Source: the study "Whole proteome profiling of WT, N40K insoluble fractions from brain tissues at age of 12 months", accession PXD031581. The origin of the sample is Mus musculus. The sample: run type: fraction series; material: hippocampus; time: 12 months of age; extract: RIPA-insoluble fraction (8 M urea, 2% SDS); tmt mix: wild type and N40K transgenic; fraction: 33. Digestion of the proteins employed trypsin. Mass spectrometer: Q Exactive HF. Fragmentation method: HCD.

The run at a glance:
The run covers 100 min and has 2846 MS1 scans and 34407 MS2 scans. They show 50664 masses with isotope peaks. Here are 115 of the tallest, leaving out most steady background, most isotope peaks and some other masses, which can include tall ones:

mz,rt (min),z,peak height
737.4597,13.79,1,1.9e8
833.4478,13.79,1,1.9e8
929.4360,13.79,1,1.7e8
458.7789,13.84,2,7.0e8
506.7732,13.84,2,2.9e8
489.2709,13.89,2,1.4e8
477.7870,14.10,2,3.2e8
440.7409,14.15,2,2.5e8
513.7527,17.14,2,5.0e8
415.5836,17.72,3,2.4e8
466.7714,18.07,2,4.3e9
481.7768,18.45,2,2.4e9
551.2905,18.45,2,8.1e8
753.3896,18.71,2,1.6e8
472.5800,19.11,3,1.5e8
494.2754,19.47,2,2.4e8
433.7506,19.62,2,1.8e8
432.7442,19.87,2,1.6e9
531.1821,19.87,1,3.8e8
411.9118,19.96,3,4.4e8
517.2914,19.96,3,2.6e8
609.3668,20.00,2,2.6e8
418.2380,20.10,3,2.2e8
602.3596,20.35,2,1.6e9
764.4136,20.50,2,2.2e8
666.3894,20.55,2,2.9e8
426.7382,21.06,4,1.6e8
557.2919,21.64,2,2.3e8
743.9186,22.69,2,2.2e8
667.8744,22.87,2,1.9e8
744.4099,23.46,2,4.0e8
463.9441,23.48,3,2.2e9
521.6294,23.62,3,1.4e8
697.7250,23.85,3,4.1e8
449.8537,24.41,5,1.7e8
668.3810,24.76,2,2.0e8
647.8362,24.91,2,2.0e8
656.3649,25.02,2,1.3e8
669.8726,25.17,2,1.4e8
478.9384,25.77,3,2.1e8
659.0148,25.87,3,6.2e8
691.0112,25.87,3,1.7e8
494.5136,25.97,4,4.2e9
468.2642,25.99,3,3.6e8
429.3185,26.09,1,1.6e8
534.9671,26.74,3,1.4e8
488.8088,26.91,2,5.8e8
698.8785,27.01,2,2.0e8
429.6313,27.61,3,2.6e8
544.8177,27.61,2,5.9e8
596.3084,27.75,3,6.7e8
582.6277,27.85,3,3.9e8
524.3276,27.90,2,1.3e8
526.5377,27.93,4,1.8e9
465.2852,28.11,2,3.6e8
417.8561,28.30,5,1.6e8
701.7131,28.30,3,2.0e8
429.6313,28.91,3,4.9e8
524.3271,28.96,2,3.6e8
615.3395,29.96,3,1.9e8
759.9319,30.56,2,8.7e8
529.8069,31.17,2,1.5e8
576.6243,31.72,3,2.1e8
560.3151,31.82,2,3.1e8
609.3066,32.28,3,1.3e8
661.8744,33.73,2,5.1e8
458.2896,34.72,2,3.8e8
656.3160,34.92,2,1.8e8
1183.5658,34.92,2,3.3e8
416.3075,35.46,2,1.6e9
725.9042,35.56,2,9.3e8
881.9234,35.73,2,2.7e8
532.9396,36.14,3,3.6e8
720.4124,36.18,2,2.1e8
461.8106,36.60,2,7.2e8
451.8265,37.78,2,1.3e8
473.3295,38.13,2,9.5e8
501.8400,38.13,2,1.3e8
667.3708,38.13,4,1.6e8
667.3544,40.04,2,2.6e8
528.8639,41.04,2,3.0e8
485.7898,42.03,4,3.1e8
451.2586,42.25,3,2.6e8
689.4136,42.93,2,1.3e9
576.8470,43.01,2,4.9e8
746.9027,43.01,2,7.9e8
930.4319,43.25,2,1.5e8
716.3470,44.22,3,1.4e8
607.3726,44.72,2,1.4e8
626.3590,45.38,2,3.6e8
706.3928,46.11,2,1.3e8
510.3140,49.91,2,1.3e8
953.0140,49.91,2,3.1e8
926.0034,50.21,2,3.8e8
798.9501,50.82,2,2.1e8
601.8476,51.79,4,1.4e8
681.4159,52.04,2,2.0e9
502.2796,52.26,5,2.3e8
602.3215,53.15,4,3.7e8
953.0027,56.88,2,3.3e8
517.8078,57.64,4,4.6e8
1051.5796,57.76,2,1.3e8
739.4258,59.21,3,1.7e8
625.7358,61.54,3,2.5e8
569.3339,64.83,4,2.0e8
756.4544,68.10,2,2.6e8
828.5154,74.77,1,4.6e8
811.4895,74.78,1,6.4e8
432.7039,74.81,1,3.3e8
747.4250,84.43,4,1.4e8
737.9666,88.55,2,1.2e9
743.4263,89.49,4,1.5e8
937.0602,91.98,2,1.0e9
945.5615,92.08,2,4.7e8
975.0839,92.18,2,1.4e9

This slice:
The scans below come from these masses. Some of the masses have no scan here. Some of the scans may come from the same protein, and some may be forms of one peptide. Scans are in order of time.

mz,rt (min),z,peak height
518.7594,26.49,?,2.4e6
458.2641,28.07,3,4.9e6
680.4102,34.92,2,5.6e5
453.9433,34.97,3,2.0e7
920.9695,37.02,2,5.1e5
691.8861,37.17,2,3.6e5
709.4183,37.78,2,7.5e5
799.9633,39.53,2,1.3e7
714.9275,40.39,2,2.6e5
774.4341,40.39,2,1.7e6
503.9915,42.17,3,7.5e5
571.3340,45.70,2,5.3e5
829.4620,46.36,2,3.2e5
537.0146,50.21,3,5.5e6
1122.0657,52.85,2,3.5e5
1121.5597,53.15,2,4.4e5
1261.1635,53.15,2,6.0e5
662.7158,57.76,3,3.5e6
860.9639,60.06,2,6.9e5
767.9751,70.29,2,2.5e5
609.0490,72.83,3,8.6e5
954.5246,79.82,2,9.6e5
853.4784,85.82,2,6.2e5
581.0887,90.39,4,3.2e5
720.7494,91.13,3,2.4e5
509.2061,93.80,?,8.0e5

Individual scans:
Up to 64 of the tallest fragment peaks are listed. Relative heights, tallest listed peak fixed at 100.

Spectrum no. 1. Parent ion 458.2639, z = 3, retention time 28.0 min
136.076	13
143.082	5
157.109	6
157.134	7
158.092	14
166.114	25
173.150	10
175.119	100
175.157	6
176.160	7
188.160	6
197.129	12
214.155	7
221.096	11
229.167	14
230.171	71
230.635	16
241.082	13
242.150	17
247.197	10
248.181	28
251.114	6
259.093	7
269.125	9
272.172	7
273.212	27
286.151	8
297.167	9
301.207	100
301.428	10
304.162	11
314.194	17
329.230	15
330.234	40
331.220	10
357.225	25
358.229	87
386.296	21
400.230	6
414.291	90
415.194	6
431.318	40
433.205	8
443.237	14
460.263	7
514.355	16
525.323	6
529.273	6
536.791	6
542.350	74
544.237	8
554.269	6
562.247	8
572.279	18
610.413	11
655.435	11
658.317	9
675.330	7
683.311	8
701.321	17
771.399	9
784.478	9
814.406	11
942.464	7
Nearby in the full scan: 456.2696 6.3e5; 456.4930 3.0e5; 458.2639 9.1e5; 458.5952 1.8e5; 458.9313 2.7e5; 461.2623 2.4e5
Candidate: [TMT6plex]-ALQLEEERR
Chance of being right: 99%
Other contenders: none close
Explained peaks: y1-18 (157.109) | y1-17 (158.092) | y2^2+ (166.114) | y1 (175.119) | LQ-28 internal (214.155) | cleaved tag (230.171) | y3^2+ (230.635) | EE-18 internal (241.082) | LQ internal (242.150) | EE internal (259.093) | a1 (273.212) | y4-18^2+ (286.151) | b1 (301.207) | y2-17 (314.194) | y2 (331.220) | a2 (386.296) | b2 (414.291) | EER internal (415.194) | y3-17 (443.237) | y3 (460.263) | a3 (514.355) | b3-17 (525.323) | y8^2+ (536.791) | b3 (542.350) | EEER internal (544.237) | y4-17 (572.279) | b4 (655.435) | y5-17 (701.321) | b5 (784.478) | y6-17 (814.406) | y7-17 (942.464)

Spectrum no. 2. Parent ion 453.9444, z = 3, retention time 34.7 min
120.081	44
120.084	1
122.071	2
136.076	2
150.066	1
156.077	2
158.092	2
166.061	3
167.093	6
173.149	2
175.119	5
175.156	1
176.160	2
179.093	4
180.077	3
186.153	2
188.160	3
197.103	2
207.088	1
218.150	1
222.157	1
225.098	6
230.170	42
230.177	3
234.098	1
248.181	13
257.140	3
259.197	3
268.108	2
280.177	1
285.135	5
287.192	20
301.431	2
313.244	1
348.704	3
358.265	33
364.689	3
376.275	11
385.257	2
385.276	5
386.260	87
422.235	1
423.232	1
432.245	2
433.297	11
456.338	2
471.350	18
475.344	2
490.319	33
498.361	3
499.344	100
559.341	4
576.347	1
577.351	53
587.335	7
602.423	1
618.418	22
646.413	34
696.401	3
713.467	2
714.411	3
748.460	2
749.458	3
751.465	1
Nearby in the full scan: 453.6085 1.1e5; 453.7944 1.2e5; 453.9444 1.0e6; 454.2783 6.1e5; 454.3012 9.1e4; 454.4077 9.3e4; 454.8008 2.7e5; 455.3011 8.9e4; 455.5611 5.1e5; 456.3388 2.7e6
Candidate: [TMT6plex]-GVLFHSGGK[TMT6plex]
Chance of being right: 99%
Other contenders: none close
Explained peaks: immonium F (120.081) | HS-28 internal (197.103) | HS-18 internal (207.088) | HS internal (225.098) | cleaved tag (230.170) | FH-28 internal (257.140) | a1 (259.197) | y4-18^2+ (280.177) | FH internal (285.135) | b1 (287.192) | y5-18^2+ (348.704) | a2 (358.265) | y1 (376.275) | b2 (386.260) | y6-18^2+ (422.235) | y2 (433.297) | a3 (471.350) | y3 (490.319) | b3 (499.344) | y4-18 (559.341) | y4 (577.351) | a4 (618.418) | b4 (646.413) | y5-18 (696.401) | y5 (714.411)

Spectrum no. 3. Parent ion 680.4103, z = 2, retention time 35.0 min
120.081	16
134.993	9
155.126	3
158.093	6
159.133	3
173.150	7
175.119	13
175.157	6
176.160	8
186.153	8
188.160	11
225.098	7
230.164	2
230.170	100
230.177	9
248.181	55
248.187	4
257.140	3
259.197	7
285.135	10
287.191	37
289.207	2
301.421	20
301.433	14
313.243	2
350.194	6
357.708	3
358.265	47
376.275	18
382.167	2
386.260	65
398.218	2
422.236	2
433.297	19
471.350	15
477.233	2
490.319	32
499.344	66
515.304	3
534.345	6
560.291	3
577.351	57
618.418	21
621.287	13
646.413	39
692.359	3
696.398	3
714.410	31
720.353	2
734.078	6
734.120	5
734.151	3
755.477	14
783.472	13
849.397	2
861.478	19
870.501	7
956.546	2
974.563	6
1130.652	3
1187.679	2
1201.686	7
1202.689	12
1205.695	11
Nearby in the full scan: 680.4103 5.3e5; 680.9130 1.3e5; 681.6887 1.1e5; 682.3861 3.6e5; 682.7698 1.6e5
Same neutral mass as scan 2, in a different charge state and at about the same time. The peaks in common include scan 2's b2, b3, b4, y1, y2, y3, y4 and y5.
Candidate: [TMT6plex]-GVLFHSGGK[TMT6plex]
Chance of being right: 99%
Other contenders: none close
Explained peaks: immonium F (120.081) | HS internal (225.098) | cleaved tag (230.170) | FH-28 internal (257.140) | a1 (259.197) | FH internal (285.135) | b1 (287.191) | y5^2+ (357.708) | a2 (358.265) | y1 (376.275) | b2 (386.260) | LFH internal (398.218) | y6-18^2+ (422.236) | y2 (433.297) | a3 (471.350) | y3 (490.319) | b3 (499.344) | y4 (577.351) | a4 (618.418) | b4 (646.413) | y5-18 (696.398) | y5 (714.410) | a5 (755.477) | b5 (783.472) | y6 (861.478) | b6 (870.501) | y7-18 (956.546) | y7 (974.563)

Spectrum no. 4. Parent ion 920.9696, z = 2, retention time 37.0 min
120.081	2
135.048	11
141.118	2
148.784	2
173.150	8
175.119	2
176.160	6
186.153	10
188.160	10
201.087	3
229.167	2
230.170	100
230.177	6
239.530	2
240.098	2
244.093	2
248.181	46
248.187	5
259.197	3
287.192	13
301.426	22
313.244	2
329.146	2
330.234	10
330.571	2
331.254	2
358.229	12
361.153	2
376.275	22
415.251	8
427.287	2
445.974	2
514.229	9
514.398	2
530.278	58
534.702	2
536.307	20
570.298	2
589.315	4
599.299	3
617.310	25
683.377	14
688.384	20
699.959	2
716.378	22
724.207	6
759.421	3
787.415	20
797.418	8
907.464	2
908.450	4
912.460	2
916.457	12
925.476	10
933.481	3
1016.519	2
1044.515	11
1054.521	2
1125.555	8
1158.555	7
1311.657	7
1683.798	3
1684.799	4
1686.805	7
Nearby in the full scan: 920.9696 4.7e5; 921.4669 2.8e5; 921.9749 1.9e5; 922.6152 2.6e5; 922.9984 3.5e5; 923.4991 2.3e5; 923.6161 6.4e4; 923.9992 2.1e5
Candidate: [TMT6plex]-GAGDSVAEQNFC[Carbamidomethyl]K[TMT6plex]
Chance of being right: 99%
Other contenders: none close
Explained peaks: immonium F (120.081) | AE internal (201.087) | cleaved tag (230.170) | AGD internal (244.093) | a1 (259.197) | b1 (287.192) | AEQ internal (329.146) | a2 (330.234) | b2 (358.229) | y1 (376.275) | b3 (415.251) | b4 (530.278) | y2 (536.307) | a5 (589.315) | b5-18 (599.299) | b5 (617.310) | y3 (683.377) | a6 (688.384) | b6 (716.378) | a7 (759.421) | b7 (787.415) | y4 (797.418) | y5-17 (908.450) | precursor-17^2+ (912.460) | b8 (916.457) | y5 (925.476) | a9 (1016.519) | b9 (1044.515) | y6 (1054.521) | y7 (1125.555) | b10 (1158.555) | y9 (1311.657)

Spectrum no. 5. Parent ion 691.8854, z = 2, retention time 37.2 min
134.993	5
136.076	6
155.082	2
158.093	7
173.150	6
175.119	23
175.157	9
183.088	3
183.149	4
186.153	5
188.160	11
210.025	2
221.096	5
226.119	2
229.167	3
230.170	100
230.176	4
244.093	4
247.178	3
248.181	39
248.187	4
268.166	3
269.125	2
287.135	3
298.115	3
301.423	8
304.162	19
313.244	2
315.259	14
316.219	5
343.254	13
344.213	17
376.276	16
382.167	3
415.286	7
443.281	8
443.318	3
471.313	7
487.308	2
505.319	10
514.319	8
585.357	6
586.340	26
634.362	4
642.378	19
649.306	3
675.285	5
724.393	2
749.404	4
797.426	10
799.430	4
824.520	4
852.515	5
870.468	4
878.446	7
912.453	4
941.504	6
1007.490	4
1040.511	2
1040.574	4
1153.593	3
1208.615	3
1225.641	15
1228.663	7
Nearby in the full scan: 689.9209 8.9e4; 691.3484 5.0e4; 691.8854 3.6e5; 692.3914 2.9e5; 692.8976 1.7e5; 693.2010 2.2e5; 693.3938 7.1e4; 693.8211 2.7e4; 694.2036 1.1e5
Candidate: [TMT6plex]-LQDYEQ[Deamidated]K[TMT6plex]
Chance of being right: 99%
Other contenders: none close
Explained peaks: immonium Y (136.076) | cleaved tag (230.170) | a1 (315.259) | b1 (343.254) | y1 (376.276) | a2 (443.318) | b2 (471.313) | y2-18 (487.308) | y2 (505.319) | b3 (586.340) | y3 (634.362) | b4 (749.404) | y4 (797.426) | b5 (878.446) | y5 (912.453) | b6 (1007.490) | y6 (1040.511)

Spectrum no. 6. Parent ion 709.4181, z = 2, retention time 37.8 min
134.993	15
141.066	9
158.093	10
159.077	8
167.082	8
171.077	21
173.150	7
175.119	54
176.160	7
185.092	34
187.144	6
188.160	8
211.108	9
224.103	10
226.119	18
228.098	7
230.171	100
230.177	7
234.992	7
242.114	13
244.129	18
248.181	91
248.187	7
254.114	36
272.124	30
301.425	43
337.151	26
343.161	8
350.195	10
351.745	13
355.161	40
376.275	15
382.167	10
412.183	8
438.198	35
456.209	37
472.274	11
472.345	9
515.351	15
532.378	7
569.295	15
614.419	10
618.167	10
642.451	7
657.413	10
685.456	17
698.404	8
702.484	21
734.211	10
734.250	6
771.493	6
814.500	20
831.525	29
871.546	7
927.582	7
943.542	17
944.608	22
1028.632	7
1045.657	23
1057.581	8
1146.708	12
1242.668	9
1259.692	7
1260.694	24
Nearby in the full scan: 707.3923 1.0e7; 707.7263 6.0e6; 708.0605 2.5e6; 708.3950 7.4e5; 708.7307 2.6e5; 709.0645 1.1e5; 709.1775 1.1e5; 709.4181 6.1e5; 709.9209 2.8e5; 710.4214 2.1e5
Candidate: [Acetyl]-AGTTTIEAVK[TMT6plex]R
Chance of being right: 99%
Other contenders: none close
Explained peaks: y1-17 (158.093) | b2 (171.077) | y1 (175.119) | cleaved tag (230.171) | a3 (244.129) | b3-18 (254.114) | b3 (272.124) | b4-18 (355.161) | b5-18 (456.209) | y2-17 (515.351) | y2 (532.378) | b6-18 (569.295) | y3-17 (614.419) | EAVK[TMT6plex] internal (657.413) | y4-17 (685.456) | y4 (702.484) | y5-17 (814.500) | y5 (831.525) | y6-17 (927.582) | y6 (944.608) | y7-17 (1028.632) | y7 (1045.657) | y8 (1146.708)

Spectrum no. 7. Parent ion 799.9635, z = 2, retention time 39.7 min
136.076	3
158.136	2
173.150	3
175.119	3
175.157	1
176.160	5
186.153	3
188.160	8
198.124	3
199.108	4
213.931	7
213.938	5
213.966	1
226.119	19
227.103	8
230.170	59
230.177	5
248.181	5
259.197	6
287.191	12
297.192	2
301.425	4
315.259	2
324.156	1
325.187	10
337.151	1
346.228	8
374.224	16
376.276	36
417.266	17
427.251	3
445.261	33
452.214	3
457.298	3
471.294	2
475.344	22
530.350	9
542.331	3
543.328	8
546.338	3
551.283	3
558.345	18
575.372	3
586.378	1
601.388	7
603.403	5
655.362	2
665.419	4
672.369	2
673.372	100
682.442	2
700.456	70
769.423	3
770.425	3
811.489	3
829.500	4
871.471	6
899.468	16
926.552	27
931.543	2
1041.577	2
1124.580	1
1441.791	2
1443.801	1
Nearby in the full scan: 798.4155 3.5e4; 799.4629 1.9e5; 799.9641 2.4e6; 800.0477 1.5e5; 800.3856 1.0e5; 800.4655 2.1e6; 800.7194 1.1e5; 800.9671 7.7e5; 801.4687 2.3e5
Candidate: [TMT6plex]-GSALDPEPQVK[TMT6plex]
Chance of being right: 99%
Other contenders: none close
Explained peaks: PQ-28 internal (198.124) | PE-28 internal (199.108) | PQ internal (226.119) | PE internal (227.103) | cleaved tag (230.170) | a1 (259.197) | b1 (287.191) | PEP internal (324.156) | PQV internal (325.187) | a2 (346.228) | b2 (374.224) | y1 (376.276) | a3 (417.266) | b3-18 (427.251) | b3 (445.261) | PEPQ internal (452.214) | y2 (475.344) | a4 (530.350) | PEPQV internal (551.283) | b4 (558.345) | y3-17 (586.378) | y3 (603.403) | b5-18 (655.362) | b5 (673.372) | y4-18 (682.442) | y4 (700.456) | b6 (770.425) | y5-18 (811.489) | y5 (829.500) | a7 (871.471) | b7 (899.468) | y6 (926.552) | y7 (1041.577) | b9 (1124.580)

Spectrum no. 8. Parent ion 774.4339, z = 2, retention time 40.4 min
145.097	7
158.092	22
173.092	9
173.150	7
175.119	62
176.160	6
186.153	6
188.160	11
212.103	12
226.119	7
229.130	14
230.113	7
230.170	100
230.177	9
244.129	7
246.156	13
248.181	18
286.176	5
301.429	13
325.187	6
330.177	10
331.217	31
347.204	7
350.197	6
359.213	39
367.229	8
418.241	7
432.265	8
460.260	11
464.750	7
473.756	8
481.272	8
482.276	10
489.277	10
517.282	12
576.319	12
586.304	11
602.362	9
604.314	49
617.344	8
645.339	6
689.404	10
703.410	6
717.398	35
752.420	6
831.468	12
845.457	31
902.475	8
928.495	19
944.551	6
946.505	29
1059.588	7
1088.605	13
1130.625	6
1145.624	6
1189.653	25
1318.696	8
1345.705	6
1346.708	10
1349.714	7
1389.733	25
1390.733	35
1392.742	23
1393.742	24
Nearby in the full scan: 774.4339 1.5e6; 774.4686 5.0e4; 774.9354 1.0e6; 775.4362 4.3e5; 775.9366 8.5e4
Candidate: [TMT6plex]-ETGSIQTIAATAR
Chance of being right: 99%
Other contenders: none close
Explained peaks: AT-28 internal (145.097) | y1-17 (158.092) | AT internal (173.092) | y1 (175.119) | QT-18 internal (212.103) | AAT-18 internal (226.119) | y2-17 (229.130) | QT internal (230.113) | cleaved tag (230.170) | AAT internal (244.129) | y2 (246.156) | TIA internal (286.176) | y3-17 (330.177) | a1 (331.217) | y3 (347.204) | b1 (359.213) | y4 (418.241) | a2 (432.265) | b2 (460.260) | y5 (489.277) | b3 (517.282) | a4 (576.319) | b4-18 (586.304) | y6 (602.362) | b4 (604.314) | a5 (689.404) | y7 (703.410) | b5 (717.398) | y8 (831.468) | b6 (845.457) | b7-18 (928.495) | y9 (944.551) | b7 (946.505) | b8 (1059.588) | y11 (1088.605) | b9 (1130.625) | y12 (1189.653)

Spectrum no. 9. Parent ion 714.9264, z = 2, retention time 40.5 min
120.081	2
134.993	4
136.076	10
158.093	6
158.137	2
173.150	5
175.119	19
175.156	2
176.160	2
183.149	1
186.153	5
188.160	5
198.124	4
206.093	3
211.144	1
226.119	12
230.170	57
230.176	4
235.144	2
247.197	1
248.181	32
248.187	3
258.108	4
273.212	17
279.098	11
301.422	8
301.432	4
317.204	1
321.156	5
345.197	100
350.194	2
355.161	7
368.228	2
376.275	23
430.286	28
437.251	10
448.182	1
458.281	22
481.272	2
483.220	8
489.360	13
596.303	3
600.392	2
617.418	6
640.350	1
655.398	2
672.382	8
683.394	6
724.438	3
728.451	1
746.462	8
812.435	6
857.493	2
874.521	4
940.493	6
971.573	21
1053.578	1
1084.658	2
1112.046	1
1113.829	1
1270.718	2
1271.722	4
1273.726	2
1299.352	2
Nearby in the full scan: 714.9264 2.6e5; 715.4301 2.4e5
Candidate: [TMT6plex]-DIPQEQLK[TMT6plex]
Chance of being right: 99%
Other contenders: none close
Explained peaks: IP-28 internal (183.149) | PQ-28 internal (198.124) | IP internal (211.144) | PQ internal (226.119) | cleaved tag (230.170) | QE internal (258.108) | a1 (317.204) | b1 (345.197) | PQE internal (355.161) | y1 (376.275) | a2 (430.286) | b2 (458.281) | PQEQ internal (483.220) | y2 (489.360) | PQEQL internal (596.303) | y3-17 (600.392) | y3 (617.418) | a4 (655.398) | b4 (683.394) | y4-18 (728.451) | y4 (746.462) | b5 (812.435) | y5-17 (857.493) | y5 (874.521) | b6 (940.493) | y6 (971.573) | b7 (1053.578) | y7 (1084.658)

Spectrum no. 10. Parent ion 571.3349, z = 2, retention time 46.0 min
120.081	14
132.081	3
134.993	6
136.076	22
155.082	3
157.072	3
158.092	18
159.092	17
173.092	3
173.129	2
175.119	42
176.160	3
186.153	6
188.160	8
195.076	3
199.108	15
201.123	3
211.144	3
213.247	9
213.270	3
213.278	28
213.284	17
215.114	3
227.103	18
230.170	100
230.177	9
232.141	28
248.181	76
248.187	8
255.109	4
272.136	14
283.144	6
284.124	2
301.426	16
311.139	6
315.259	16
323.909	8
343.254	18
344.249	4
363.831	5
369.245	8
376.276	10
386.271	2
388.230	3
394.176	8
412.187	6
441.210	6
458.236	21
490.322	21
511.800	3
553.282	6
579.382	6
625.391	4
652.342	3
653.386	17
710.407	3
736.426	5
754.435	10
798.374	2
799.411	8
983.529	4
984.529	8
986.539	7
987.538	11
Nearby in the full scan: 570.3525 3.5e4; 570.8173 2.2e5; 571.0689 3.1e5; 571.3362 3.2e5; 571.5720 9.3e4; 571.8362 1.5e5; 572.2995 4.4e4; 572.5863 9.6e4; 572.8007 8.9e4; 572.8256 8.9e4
Candidate: [TMT6plex]-IFYTVNR
Chance of being right: 98%
Other contenders: none close
Explained peaks: immonium F (120.081) | immonium Y (136.076) | y1-17 (158.092) | y1 (175.119) | cleaved tag (230.170) | y2-17 (272.136) | a1 (315.259) | b1 (343.254) | y3 (388.230) | FYT-18 internal (394.176) | FYT internal (412.187) | b2 (490.322) | a3 (625.391) | y5 (652.342) | b3 (653.386) | b4-18 (736.426) | b4 (754.435) | y6 (799.411)

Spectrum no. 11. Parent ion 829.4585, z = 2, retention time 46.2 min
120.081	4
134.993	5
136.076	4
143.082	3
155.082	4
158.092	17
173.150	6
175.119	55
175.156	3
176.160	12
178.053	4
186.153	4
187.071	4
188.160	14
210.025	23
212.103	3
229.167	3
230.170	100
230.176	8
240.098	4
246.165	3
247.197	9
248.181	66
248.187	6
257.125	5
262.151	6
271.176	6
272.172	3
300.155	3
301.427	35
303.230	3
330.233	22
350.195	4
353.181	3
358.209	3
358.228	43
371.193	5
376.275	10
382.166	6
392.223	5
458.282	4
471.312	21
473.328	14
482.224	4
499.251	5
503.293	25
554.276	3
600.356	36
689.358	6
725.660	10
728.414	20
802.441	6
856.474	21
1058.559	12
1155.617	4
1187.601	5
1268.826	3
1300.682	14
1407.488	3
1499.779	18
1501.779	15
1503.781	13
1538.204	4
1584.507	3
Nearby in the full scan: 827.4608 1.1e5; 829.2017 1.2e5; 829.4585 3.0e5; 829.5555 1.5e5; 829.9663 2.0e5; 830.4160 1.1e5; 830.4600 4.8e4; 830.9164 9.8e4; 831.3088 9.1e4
Candidate: [TMT6plex]-QLEQQLGEAGSLR
Chance of being right: 99%
Other contenders: none close
Explained peaks: y1-17 (158.092) | y1 (175.119) | cleaved tag (230.170) | y2-17 (271.176) | LGE internal (300.155) | a1 (330.233) | LEQ-18 internal (353.181) | y3-17 (358.209) | b1 (358.228) | LEQ internal (371.193) | b2 (471.312) | LEQQ internal (499.251) | y5 (503.293) | b3 (600.356) | y7 (689.358) | b4 (728.414) | y8 (802.441) | b5 (856.474) | y10 (1058.559) | b8 (1155.617) | y11 (1187.601) | y12 (1300.682)

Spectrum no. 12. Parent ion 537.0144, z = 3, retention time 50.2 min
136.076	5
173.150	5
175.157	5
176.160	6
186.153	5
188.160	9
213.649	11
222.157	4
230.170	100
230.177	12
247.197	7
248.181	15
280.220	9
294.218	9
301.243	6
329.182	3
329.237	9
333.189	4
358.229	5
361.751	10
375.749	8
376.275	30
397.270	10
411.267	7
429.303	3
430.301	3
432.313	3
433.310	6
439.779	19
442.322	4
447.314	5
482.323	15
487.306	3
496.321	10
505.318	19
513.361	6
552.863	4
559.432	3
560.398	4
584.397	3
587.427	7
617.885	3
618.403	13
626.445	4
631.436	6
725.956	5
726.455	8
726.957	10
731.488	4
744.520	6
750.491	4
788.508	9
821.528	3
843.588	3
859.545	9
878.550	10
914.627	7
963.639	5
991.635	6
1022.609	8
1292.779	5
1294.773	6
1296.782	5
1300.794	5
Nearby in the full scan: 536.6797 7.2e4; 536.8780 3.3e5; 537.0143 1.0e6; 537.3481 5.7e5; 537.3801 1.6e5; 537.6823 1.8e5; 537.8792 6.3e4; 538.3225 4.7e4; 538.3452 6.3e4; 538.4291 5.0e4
Candidate: [TMT6plex]-K[TMT6plex]YAGLLEK[TMT6plex]
Chance of being right: 99%
Other contenders: none close
Explained peaks: immonium Y (136.076) | cleaved tag (230.170) | b1^2+ (294.218) | b2^2+ (375.749) | y1 (376.275) | b3^2+ (411.267) | b4^2+ (439.779) | y2-18 (487.306) | b5^2+ (496.321) | y2 (505.318) | b6^2+ (552.863) | a1 (559.432) | b1 (587.427) | y3 (618.403) | y4 (731.488) | b2 (750.491) | y5 (788.508) | b3 (821.528) | y6 (859.545) | b4 (878.550) | a5 (963.639) | b5 (991.635) | y7 (1022.609)

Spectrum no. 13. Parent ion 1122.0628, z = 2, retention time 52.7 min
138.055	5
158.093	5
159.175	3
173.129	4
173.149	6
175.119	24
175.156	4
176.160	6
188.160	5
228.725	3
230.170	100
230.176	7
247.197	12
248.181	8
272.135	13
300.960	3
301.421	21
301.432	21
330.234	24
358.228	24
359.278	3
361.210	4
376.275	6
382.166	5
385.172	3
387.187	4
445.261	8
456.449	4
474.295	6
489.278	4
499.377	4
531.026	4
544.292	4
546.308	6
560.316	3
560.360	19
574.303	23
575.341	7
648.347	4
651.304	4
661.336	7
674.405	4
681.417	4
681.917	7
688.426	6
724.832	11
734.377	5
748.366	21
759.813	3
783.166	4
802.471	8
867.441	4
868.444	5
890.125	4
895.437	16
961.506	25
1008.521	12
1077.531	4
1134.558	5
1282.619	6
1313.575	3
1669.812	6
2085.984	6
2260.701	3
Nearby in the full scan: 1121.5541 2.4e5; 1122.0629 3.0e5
Candidate: [TMT6plex]-QSESSFITGDINSSASLNR with an M+1 precursor
Chance of being right: 95%
Other contenders: [TMT6plex]-QSESSFITGDIN[Deamidated]SSASLNR (confidence 5%)
Either deamidation, or the instrument picked a heavier isotope.
Explained peaks for the leading candidate: y1-17 (158.093) | y1 (175.119) | cleaved tag (230.170) | y2-17 (272.135) | a1 (330.234) | b1 (358.228) | ITGD internal (387.187) | b2 (445.261) | y4 (489.278) | a3 (546.308) | y5 (560.316) | b3 (574.303) | b4 (661.336) | y7 (734.377) | b5 (748.366) | a6 (867.441) | a6 isotope (868.444) | b6 (895.437) | y9 (961.506) | b7 (1008.521)

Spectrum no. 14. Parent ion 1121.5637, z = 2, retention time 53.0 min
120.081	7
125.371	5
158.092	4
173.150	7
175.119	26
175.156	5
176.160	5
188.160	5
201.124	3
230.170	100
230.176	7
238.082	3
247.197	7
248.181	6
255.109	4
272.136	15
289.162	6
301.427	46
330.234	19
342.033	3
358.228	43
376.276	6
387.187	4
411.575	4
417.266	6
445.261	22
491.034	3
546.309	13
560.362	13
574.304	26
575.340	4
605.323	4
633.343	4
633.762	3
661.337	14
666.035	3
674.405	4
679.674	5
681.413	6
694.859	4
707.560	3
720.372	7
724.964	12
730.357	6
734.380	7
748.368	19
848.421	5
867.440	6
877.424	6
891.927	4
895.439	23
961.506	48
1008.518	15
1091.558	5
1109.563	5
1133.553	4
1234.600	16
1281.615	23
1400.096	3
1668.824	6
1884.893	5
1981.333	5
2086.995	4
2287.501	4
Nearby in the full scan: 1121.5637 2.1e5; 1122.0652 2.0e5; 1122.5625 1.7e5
Candidate: [TMT6plex]-QSESSFITGDINSSASLNR
Chance of being right: 99%
Other contenders: none close
Explained peaks: immonium F (120.081) | y1-17 (158.092) | y1 (175.119) | SL internal (201.124) | cleaved tag (230.170) | y2-17 (272.136) | y2 (289.162) | a1 (330.234) | b1 (358.228) | ITGD internal (387.187) | a2 (417.266) | b2 (445.261) | a3 (546.309) | b3 (574.304) | a4 (633.343) | b4 (661.337) | a5 (720.372) | b5-18 (730.357) | y7 (734.380) | b5 (748.368) | y8 (848.421) | a6 (867.440) | b6-18 (877.424) | b6 (895.439) | y9 (961.506) | b7 (1008.518) | b8-18 (1091.558) | b8 (1109.563) | y11 (1133.553) | y12 (1234.600) | b10 (1281.615) | y16 (1668.824) | y18 (1884.893)

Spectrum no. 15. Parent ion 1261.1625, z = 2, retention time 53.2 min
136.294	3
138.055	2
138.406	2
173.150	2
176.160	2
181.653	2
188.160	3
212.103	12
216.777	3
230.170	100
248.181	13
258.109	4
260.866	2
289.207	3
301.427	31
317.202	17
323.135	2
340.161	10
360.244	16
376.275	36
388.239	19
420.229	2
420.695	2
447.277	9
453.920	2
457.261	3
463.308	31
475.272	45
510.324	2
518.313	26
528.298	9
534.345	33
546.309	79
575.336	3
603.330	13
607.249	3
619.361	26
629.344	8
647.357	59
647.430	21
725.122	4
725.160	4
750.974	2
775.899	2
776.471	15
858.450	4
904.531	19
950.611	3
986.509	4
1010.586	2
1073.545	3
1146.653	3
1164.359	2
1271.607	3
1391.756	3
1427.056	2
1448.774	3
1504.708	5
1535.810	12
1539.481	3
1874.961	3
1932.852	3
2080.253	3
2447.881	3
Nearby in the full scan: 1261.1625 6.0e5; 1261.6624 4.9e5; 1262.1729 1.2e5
Candidate: [TMT6plex]-SASATPNQSGGTSEIQELASK[TMT6plex]
Chance of being right: 99%
Other contenders: none close
Explained peaks: PN internal (212.103) | cleaved tag (230.170) | QE internal (258.109) | a1 (289.207) | b1 (317.202) | PNQ internal (340.161) | a2 (360.244) | y1 (376.275) | b2 (388.239) | a3 (447.277) | b3-18 (457.261) | y2 (463.308) | b3 (475.272) | a4 (518.313) | b4-18 (528.298) | y3 (534.345) | b4 (546.309) | a5 (619.361) | b5-18 (629.344) | b5 (647.357) | y4 (647.430) | y5 (776.471) | b7 (858.450) | y6 (904.531) | b8 (986.509) | b9 (1073.545) | y8 (1146.653) | b12-17 (1271.607) | y11 (1391.756) | y12 (1448.774) | b14 (1504.708) | y13 (1535.810) | y16 (1874.961)

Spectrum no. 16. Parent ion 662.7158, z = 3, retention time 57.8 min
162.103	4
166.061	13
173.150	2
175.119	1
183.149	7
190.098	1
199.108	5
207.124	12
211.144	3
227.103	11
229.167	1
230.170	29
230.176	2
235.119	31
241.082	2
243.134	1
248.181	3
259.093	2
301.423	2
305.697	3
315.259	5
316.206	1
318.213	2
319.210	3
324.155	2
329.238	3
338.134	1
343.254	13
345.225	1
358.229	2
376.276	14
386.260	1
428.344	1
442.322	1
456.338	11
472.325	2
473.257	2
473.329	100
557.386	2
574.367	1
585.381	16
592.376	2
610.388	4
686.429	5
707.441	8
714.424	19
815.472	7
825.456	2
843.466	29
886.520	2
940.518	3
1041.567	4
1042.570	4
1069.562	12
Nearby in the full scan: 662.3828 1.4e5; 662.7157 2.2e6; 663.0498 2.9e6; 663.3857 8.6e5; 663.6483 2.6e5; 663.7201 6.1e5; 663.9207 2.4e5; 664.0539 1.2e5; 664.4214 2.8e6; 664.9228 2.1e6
Candidate: [TMT6plex]-LLEEEPEPLPHPK[TMT6plex]
Chance of being right: 99%
Other contenders: none close
Explained peaks: PL-28 internal (183.149) | EP-28 internal (199.108) | PH-28 internal (207.124) | PL internal (211.144) | EP internal (227.103) | cleaved tag (230.170) | PH internal (235.119) | EE-18 internal (241.082) | LE internal (243.134) | EE internal (259.093) | y3^2+ (305.697) | a1 (315.259) | PEP internal (324.155) | b1 (343.254) | y1 (376.276) | a2 (428.344) | b2 (456.338) | y2 (473.329) | a3 (557.386) | b3 (585.381) | y3-18 (592.376) | y3 (610.388) | a4 (686.429) | y4 (707.441) | b4 (714.424) | a5 (815.472) | b5-18 (825.456) | b5 (843.466) | b6 (940.518) | a7 (1041.567) | a7 isotope (1042.570) | b7 (1069.562)

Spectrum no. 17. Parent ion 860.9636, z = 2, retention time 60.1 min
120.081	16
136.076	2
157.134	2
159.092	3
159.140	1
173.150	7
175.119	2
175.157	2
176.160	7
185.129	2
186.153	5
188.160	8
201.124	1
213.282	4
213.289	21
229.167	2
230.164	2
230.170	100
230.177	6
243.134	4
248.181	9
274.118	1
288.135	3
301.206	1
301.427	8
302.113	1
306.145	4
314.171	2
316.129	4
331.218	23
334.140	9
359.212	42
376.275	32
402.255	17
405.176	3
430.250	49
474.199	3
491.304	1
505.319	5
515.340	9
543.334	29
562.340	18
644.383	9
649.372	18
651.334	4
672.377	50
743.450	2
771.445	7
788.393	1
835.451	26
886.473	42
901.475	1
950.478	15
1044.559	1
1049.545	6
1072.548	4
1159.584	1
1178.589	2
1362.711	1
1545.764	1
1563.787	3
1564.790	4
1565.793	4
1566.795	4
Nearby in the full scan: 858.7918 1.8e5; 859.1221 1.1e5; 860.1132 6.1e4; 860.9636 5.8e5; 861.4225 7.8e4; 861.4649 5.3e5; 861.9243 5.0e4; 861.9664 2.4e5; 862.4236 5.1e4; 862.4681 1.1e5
Candidate: [TMT6plex]-EALEVDWSGEK[TMT6plex]
Chance of being right: 99%
Other contenders: none close
Explained peaks: AL-28 internal (157.134) | immonium W (159.092) | AL internal (185.129) | cleaved tag (230.170) | LE internal (243.134) | WS internal (274.118) | DW internal (302.113) | ALE internal (314.171) | a1 (331.218) | b1 (359.212) | y1 (376.275) | a2 (402.255) | b2 (430.250) | y2 (505.319) | a3 (515.340) | b3 (543.334) | y3 (562.340) | a4 (644.383) | y4 (649.372) | b4 (672.377) | a5 (743.450) | b5 (771.445) | y5 (835.451) | b6 (886.473) | y6 (950.478) | a7 (1044.559) | y7 (1049.545) | b7 (1072.548) | b8 (1159.584) | y8 (1178.589) | y10 (1362.711)

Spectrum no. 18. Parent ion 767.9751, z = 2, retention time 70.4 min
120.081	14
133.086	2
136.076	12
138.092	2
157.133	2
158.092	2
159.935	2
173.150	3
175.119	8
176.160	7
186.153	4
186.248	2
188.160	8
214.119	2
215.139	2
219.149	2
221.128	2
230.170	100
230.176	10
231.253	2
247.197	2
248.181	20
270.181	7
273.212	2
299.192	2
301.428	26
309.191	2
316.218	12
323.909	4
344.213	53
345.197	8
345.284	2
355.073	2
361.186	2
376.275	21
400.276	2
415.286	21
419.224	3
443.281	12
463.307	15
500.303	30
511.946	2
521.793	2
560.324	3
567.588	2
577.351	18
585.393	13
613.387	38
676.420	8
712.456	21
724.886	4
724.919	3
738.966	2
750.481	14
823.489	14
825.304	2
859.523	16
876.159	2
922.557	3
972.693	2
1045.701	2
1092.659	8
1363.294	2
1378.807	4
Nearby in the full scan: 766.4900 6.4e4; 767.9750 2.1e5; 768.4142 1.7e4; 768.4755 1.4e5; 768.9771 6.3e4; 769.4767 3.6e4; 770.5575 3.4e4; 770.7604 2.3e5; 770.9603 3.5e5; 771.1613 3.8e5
Candidate: [TMT6plex]-NVGLVFVNSK[TMT6plex]
Chance of being right: 99%
Other contenders: none close
Explained peaks: immonium F (120.081) | VN internal (214.119) | cleaved tag (230.170) | VGL internal (270.181) | a1 (316.218) | b1 (344.213) | FVN internal (361.186) | y1 (376.275) | a2 (415.286) | b2 (443.281) | y2 (463.307) | b3 (500.303) | y3-17 (560.324) | y3 (577.351) | a4 (585.393) | b4 (613.387) | y4 (676.420) | b5 (712.456) | y5 (823.489) | b6 (859.523) | y6 (922.557) | y8 (1092.659)

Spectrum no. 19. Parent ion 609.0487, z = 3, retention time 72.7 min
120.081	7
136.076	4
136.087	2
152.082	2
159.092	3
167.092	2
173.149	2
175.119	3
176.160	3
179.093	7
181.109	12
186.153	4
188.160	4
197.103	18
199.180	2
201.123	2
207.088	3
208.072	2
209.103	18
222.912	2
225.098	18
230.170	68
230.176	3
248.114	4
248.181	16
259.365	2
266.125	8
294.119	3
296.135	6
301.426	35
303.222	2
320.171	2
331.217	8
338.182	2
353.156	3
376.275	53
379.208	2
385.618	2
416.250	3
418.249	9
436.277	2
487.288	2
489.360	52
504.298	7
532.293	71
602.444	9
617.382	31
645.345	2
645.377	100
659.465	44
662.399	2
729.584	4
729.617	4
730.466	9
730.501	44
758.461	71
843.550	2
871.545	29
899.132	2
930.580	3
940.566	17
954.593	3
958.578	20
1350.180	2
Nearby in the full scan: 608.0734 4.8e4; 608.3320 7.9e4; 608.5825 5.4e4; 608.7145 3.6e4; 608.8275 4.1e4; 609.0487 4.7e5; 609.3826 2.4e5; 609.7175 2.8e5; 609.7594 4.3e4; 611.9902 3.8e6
Candidate: [TMT6plex]-TSNLLLSHAGILK[TMT6plex]
Chance of being right: 99%
Other contenders: none close
Explained peaks: HA-28 internal (181.109) | SH-28 internal (197.103) | LS internal (201.123) | SH-18 internal (207.088) | HA internal (209.103) | SH internal (225.098) | cleaved tag (230.170) | HAG internal (266.125) | SHA internal (296.135) | a1 (303.222) | LSH-18 internal (320.171) | b1 (331.217) | LSH internal (338.182) | SHAG internal (353.156) | y1 (376.275) | HAGI internal (379.208) | b2 (418.249) | y2 (489.360) | a3 (504.298) | b3 (532.293) | y3 (602.444) | a4 (617.382) | b4 (645.377) | y4 (659.465) | a5 (730.466) | y5 (730.501) | b5 (758.461) | a6 (843.550) | b6 (871.545) | a7 (930.580) | b7-18 (940.566) | y7 (954.593) | b7 (958.578)

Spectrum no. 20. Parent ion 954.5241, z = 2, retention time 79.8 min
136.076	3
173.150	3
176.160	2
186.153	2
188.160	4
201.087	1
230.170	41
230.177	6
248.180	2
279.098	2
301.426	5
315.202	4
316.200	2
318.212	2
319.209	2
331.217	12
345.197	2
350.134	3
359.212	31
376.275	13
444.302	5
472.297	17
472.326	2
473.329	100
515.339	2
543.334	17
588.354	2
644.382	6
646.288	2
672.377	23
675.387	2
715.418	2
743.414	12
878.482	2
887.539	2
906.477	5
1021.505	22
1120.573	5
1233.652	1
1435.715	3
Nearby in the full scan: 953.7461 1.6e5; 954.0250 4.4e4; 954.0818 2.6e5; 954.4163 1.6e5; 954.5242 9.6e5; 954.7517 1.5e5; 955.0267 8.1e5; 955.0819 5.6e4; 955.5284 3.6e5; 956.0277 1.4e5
Candidate: [TMT6plex]-EIAEAYDVLSDPK[TMT6plex]
Chance of being right: 99%
Other contenders: none close
Explained peaks: immonium Y (136.076) | AE internal (201.087) | cleaved tag (230.170) | YD internal (279.098) | a1 (331.217) | AYD internal (350.134) | b1 (359.212) | y1 (376.275) | a2 (444.302) | b2 (472.297) | y2 (473.329) | a3 (515.339) | b3 (543.334) | y3 (588.354) | a4 (644.382) | b4 (672.377) | y4 (675.387) | a5 (715.418) | b5 (743.414) | a6 (878.482) | y6 (887.539) | b6 (906.477) | b7 (1021.505) | b8 (1120.573) | b9 (1233.652) | b11 (1435.715)

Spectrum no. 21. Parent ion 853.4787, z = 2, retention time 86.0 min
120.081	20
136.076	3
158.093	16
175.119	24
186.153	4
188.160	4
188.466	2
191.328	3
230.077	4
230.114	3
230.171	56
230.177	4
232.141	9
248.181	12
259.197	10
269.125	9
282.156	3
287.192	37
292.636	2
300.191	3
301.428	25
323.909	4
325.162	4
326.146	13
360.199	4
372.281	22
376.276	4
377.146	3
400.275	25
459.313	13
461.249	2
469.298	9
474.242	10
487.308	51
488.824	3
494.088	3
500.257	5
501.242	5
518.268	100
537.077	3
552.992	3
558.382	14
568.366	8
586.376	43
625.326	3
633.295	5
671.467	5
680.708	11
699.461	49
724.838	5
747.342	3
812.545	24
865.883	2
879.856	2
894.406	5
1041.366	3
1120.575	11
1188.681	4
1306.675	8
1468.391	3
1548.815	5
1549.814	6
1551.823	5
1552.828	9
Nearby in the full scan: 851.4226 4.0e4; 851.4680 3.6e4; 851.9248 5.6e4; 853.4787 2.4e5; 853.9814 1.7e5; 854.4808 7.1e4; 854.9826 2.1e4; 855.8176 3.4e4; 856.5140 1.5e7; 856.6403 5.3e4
Candidate: [TMT6plex]-GLSVLLFNDGTQGR
Chance of being right: 99%
Other contenders: none close
Explained peaks: immonium F (120.081) | y1-17 (158.093) | y1 (175.119) | ND internal (230.077) | TQ internal (230.114) | cleaved tag (230.171) | y2 (232.141) | a1 (259.197) | b1 (287.192) | LSV internal (300.191) | y3 (360.199) | a2 (372.281) | FND internal (377.146) | b2 (400.275) | a3 (459.313) | y4 (461.249) | b3-18 (469.298) | b3 (487.308) | y5-18 (500.257) | y5-17 (501.242) | y5 (518.268) | a4 (558.382) | b4-18 (568.366) | b4 (586.376) | y6 (633.295) | a5 (671.467) | b5 (699.461) | y7 (747.342) | b6 (812.545) | y8 (894.406) | y10 (1120.575) | b9 (1188.681) | y12 (1306.675)

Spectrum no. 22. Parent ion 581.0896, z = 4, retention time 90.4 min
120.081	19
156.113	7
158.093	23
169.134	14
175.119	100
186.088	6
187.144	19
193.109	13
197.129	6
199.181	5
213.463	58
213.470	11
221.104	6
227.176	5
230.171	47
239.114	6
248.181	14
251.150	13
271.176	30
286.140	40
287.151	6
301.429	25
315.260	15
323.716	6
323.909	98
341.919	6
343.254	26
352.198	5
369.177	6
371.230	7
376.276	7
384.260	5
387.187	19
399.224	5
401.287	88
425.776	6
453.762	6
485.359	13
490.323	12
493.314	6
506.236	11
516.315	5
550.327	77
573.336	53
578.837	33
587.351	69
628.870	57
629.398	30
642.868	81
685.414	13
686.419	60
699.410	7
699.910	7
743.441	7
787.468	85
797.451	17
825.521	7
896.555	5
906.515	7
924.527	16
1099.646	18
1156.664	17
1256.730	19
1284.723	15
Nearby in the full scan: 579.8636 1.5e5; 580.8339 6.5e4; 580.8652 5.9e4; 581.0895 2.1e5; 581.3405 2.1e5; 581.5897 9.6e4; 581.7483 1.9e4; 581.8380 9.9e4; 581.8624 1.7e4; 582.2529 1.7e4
Candidate: [TMT6plex]-LFRPVAADGQLHTLGDLLR
Chance of being right: 99%
Other contenders: none close
Explained peaks: immonium F (120.081) | y1-17 (158.093) | PV-28 internal (169.134) | y1 (175.119) | GQ internal (186.088) | PV internal (197.129) | LL-28 internal (199.181) | HT-18 internal (221.104) | LL internal (227.176) | cleaved tag (230.171) | HT internal (239.114) | LH internal (251.150) | y2-17 (271.176) | LGD internal (286.140) | a1 (315.260) | b3^2+ (323.716) | b1 (343.254) | LHT internal (352.198) | y3-17 (384.260) | TLGD internal (387.187) | LGDL internal (399.224) | y3 (401.287) | y8-18^2+ (453.762) | b2 (490.323) | y4 (516.315) | b8^2+ (550.327) | y5 (573.336) | b9^2+ (578.837) | b3-17 (629.398) | b10^2+ (642.868) | y6 (686.419) | b11^2+ (699.410) | b11^2+ isotope (699.910) | y7 (787.468) | b5-17 (825.521) | b6-17 (896.555) | y8-18 (906.515) | y8 (924.527) | b8 (1099.646) | b9 (1156.664) | a10 (1256.730) | b10 (1284.723)

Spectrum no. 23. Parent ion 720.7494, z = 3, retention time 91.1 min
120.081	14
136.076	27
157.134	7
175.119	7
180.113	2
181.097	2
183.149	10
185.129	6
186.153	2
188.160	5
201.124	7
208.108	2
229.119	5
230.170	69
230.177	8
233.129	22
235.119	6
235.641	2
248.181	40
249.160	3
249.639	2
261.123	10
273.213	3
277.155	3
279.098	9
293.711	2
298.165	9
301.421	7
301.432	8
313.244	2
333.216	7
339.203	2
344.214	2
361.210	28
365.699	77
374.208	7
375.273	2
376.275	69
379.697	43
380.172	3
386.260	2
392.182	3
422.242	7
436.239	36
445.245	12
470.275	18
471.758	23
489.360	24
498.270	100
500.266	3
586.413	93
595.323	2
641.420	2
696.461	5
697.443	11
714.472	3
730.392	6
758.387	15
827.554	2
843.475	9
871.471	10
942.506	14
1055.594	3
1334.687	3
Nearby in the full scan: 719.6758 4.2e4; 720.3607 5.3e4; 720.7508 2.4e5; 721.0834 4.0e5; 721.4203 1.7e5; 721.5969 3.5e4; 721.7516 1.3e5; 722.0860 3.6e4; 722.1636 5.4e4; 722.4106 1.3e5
Candidate: [TMT6plex]-MHPYLAIYDLQPLK[TMT6plex]
Chance of being right: 99%
Other contenders: none close
Explained peaks: immonium Y (136.076) | LA-28 internal (157.134) | LA internal (185.129) | DL-28 internal (201.124) | DL internal (229.119) | cleaved tag (230.170) | PY-28 internal (233.129) | HP internal (235.119) | YL-28 internal (249.160) | b2^2+ (249.639) | PY internal (261.123) | YL internal (277.155) | YD internal (279.098) | y3^2+ (293.711) | b3^2+ (298.165) | a1 (333.216) | LQP internal (339.203) | b1 (361.210) | PYL internal (374.208) | y1 (376.275) | b4^2+ (379.697) | IYD internal (392.182) | b5^2+ (436.239) | PYLA internal (445.245) | a2 (470.275) | b6^2+ (471.758) | y2 (489.360) | b2 (498.270) | y3 (586.413) | b3 (595.323) | y4-18 (696.461) | y4-17 (697.443) | y4 (714.472) | a4 (730.392) | b4 (758.387) | y5 (827.554) | a5 (843.475) | b5 (871.471) | b6 (942.506) | b7 (1055.594)

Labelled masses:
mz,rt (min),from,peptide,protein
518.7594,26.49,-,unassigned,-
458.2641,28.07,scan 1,[TMT6plex]-ALQLEEERR,Ezr
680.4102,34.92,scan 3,[TMT6plex]-GVLFHSGGK[TMT6plex],Pafah1b1
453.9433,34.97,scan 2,[TMT6plex]-GVLFHSGGK[TMT6plex],Pafah1b1
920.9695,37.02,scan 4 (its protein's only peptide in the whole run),[TMT6plex]-GAGDSVAEQNFC[Carbamidomethyl]K[TMT6plex],Kiaa1328 (rests on one peptide)
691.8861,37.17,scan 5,[TMT6plex]-LQDYEQ[Deamidated]K[TMT6plex],Ezr
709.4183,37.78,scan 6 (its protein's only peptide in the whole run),[Acetyl]-AGTTTIEAVK[TMT6plex]R,Tpm3 (rests on one peptide)
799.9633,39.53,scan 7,[TMT6plex]-GSALDPEPQVK[TMT6plex],Hp1bp3
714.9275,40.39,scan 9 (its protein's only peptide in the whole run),[TMT6plex]-DIPQEQLK[TMT6plex],Hexd (rests on one peptide)
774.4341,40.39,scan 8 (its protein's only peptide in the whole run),[TMT6plex]-ETGSIQTIAATAR,Tro (rests on one peptide)
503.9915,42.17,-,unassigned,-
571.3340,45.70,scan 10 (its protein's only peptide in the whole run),[TMT6plex]-IFYTVNR,Ppp2r3d (rests on one peptide)
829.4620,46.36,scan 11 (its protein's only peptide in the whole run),[TMT6plex]-QLEQQLGEAGSLR,Thra (rests on one peptide)
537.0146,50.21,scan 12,[TMT6plex]-K[TMT6plex]YAGLLEK[TMT6plex],Pafah1b1
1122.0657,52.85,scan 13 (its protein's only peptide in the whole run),[TMT6plex]-QSESSFITGDINSSASLNR with an M+1 precursor,Adgrl3 (rests on one peptide)
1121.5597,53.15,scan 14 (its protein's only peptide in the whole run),[TMT6plex]-QSESSFITGDINSSASLNR,Adgrl3 (rests on one peptide)
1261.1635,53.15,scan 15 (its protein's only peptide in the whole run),[TMT6plex]-SASATPNQSGGTSEIQELASK[TMT6plex],Purg (rests on one peptide)
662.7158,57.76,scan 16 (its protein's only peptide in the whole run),[TMT6plex]-LLEEEPEPLPHPK[TMT6plex],Cep131 (rests on one peptide)
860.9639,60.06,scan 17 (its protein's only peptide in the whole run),[TMT6plex]-EALEVDWSGEK[TMT6plex],Sae1 (rests on one peptide)
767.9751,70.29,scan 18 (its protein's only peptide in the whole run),[TMT6plex]-NVGLVFVNSK[TMT6plex],Ankh (rests on one peptide)
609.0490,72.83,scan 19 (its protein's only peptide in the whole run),[TMT6plex]-TSNLLLSHAGILK[TMT6plex],Cdk11b (rests on one peptide)
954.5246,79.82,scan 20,[TMT6plex]-EIAEAYDVLSDPK[TMT6plex],Dnajb5
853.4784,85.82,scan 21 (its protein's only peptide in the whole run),[TMT6plex]-GLSVLLFNDGTQGR,Pgm3 (rests on one peptide)
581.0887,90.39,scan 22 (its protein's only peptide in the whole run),[TMT6plex]-LFRPVAADGQLHTLGDLLR,Atg5 (rests on one peptide)
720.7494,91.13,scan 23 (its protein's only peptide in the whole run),[TMT6plex]-MHPYLAIYDLQPLK[TMT6plex],Pld2 (rests on one peptide)
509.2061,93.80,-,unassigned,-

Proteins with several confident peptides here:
- Scans 1 and 5: 2 peptides of Ezrin (Ezr, P26040). These scans cover residues 351-357 and 372-380 of its 586 residues.
- Scans 2, 3 and 12: 2 peptides of Platelet-activating factor acetylhydrolase IB subunit beta (Pafah1b1, P63005). These scans cover residues 46-53 and 343-351 of its 410 residues.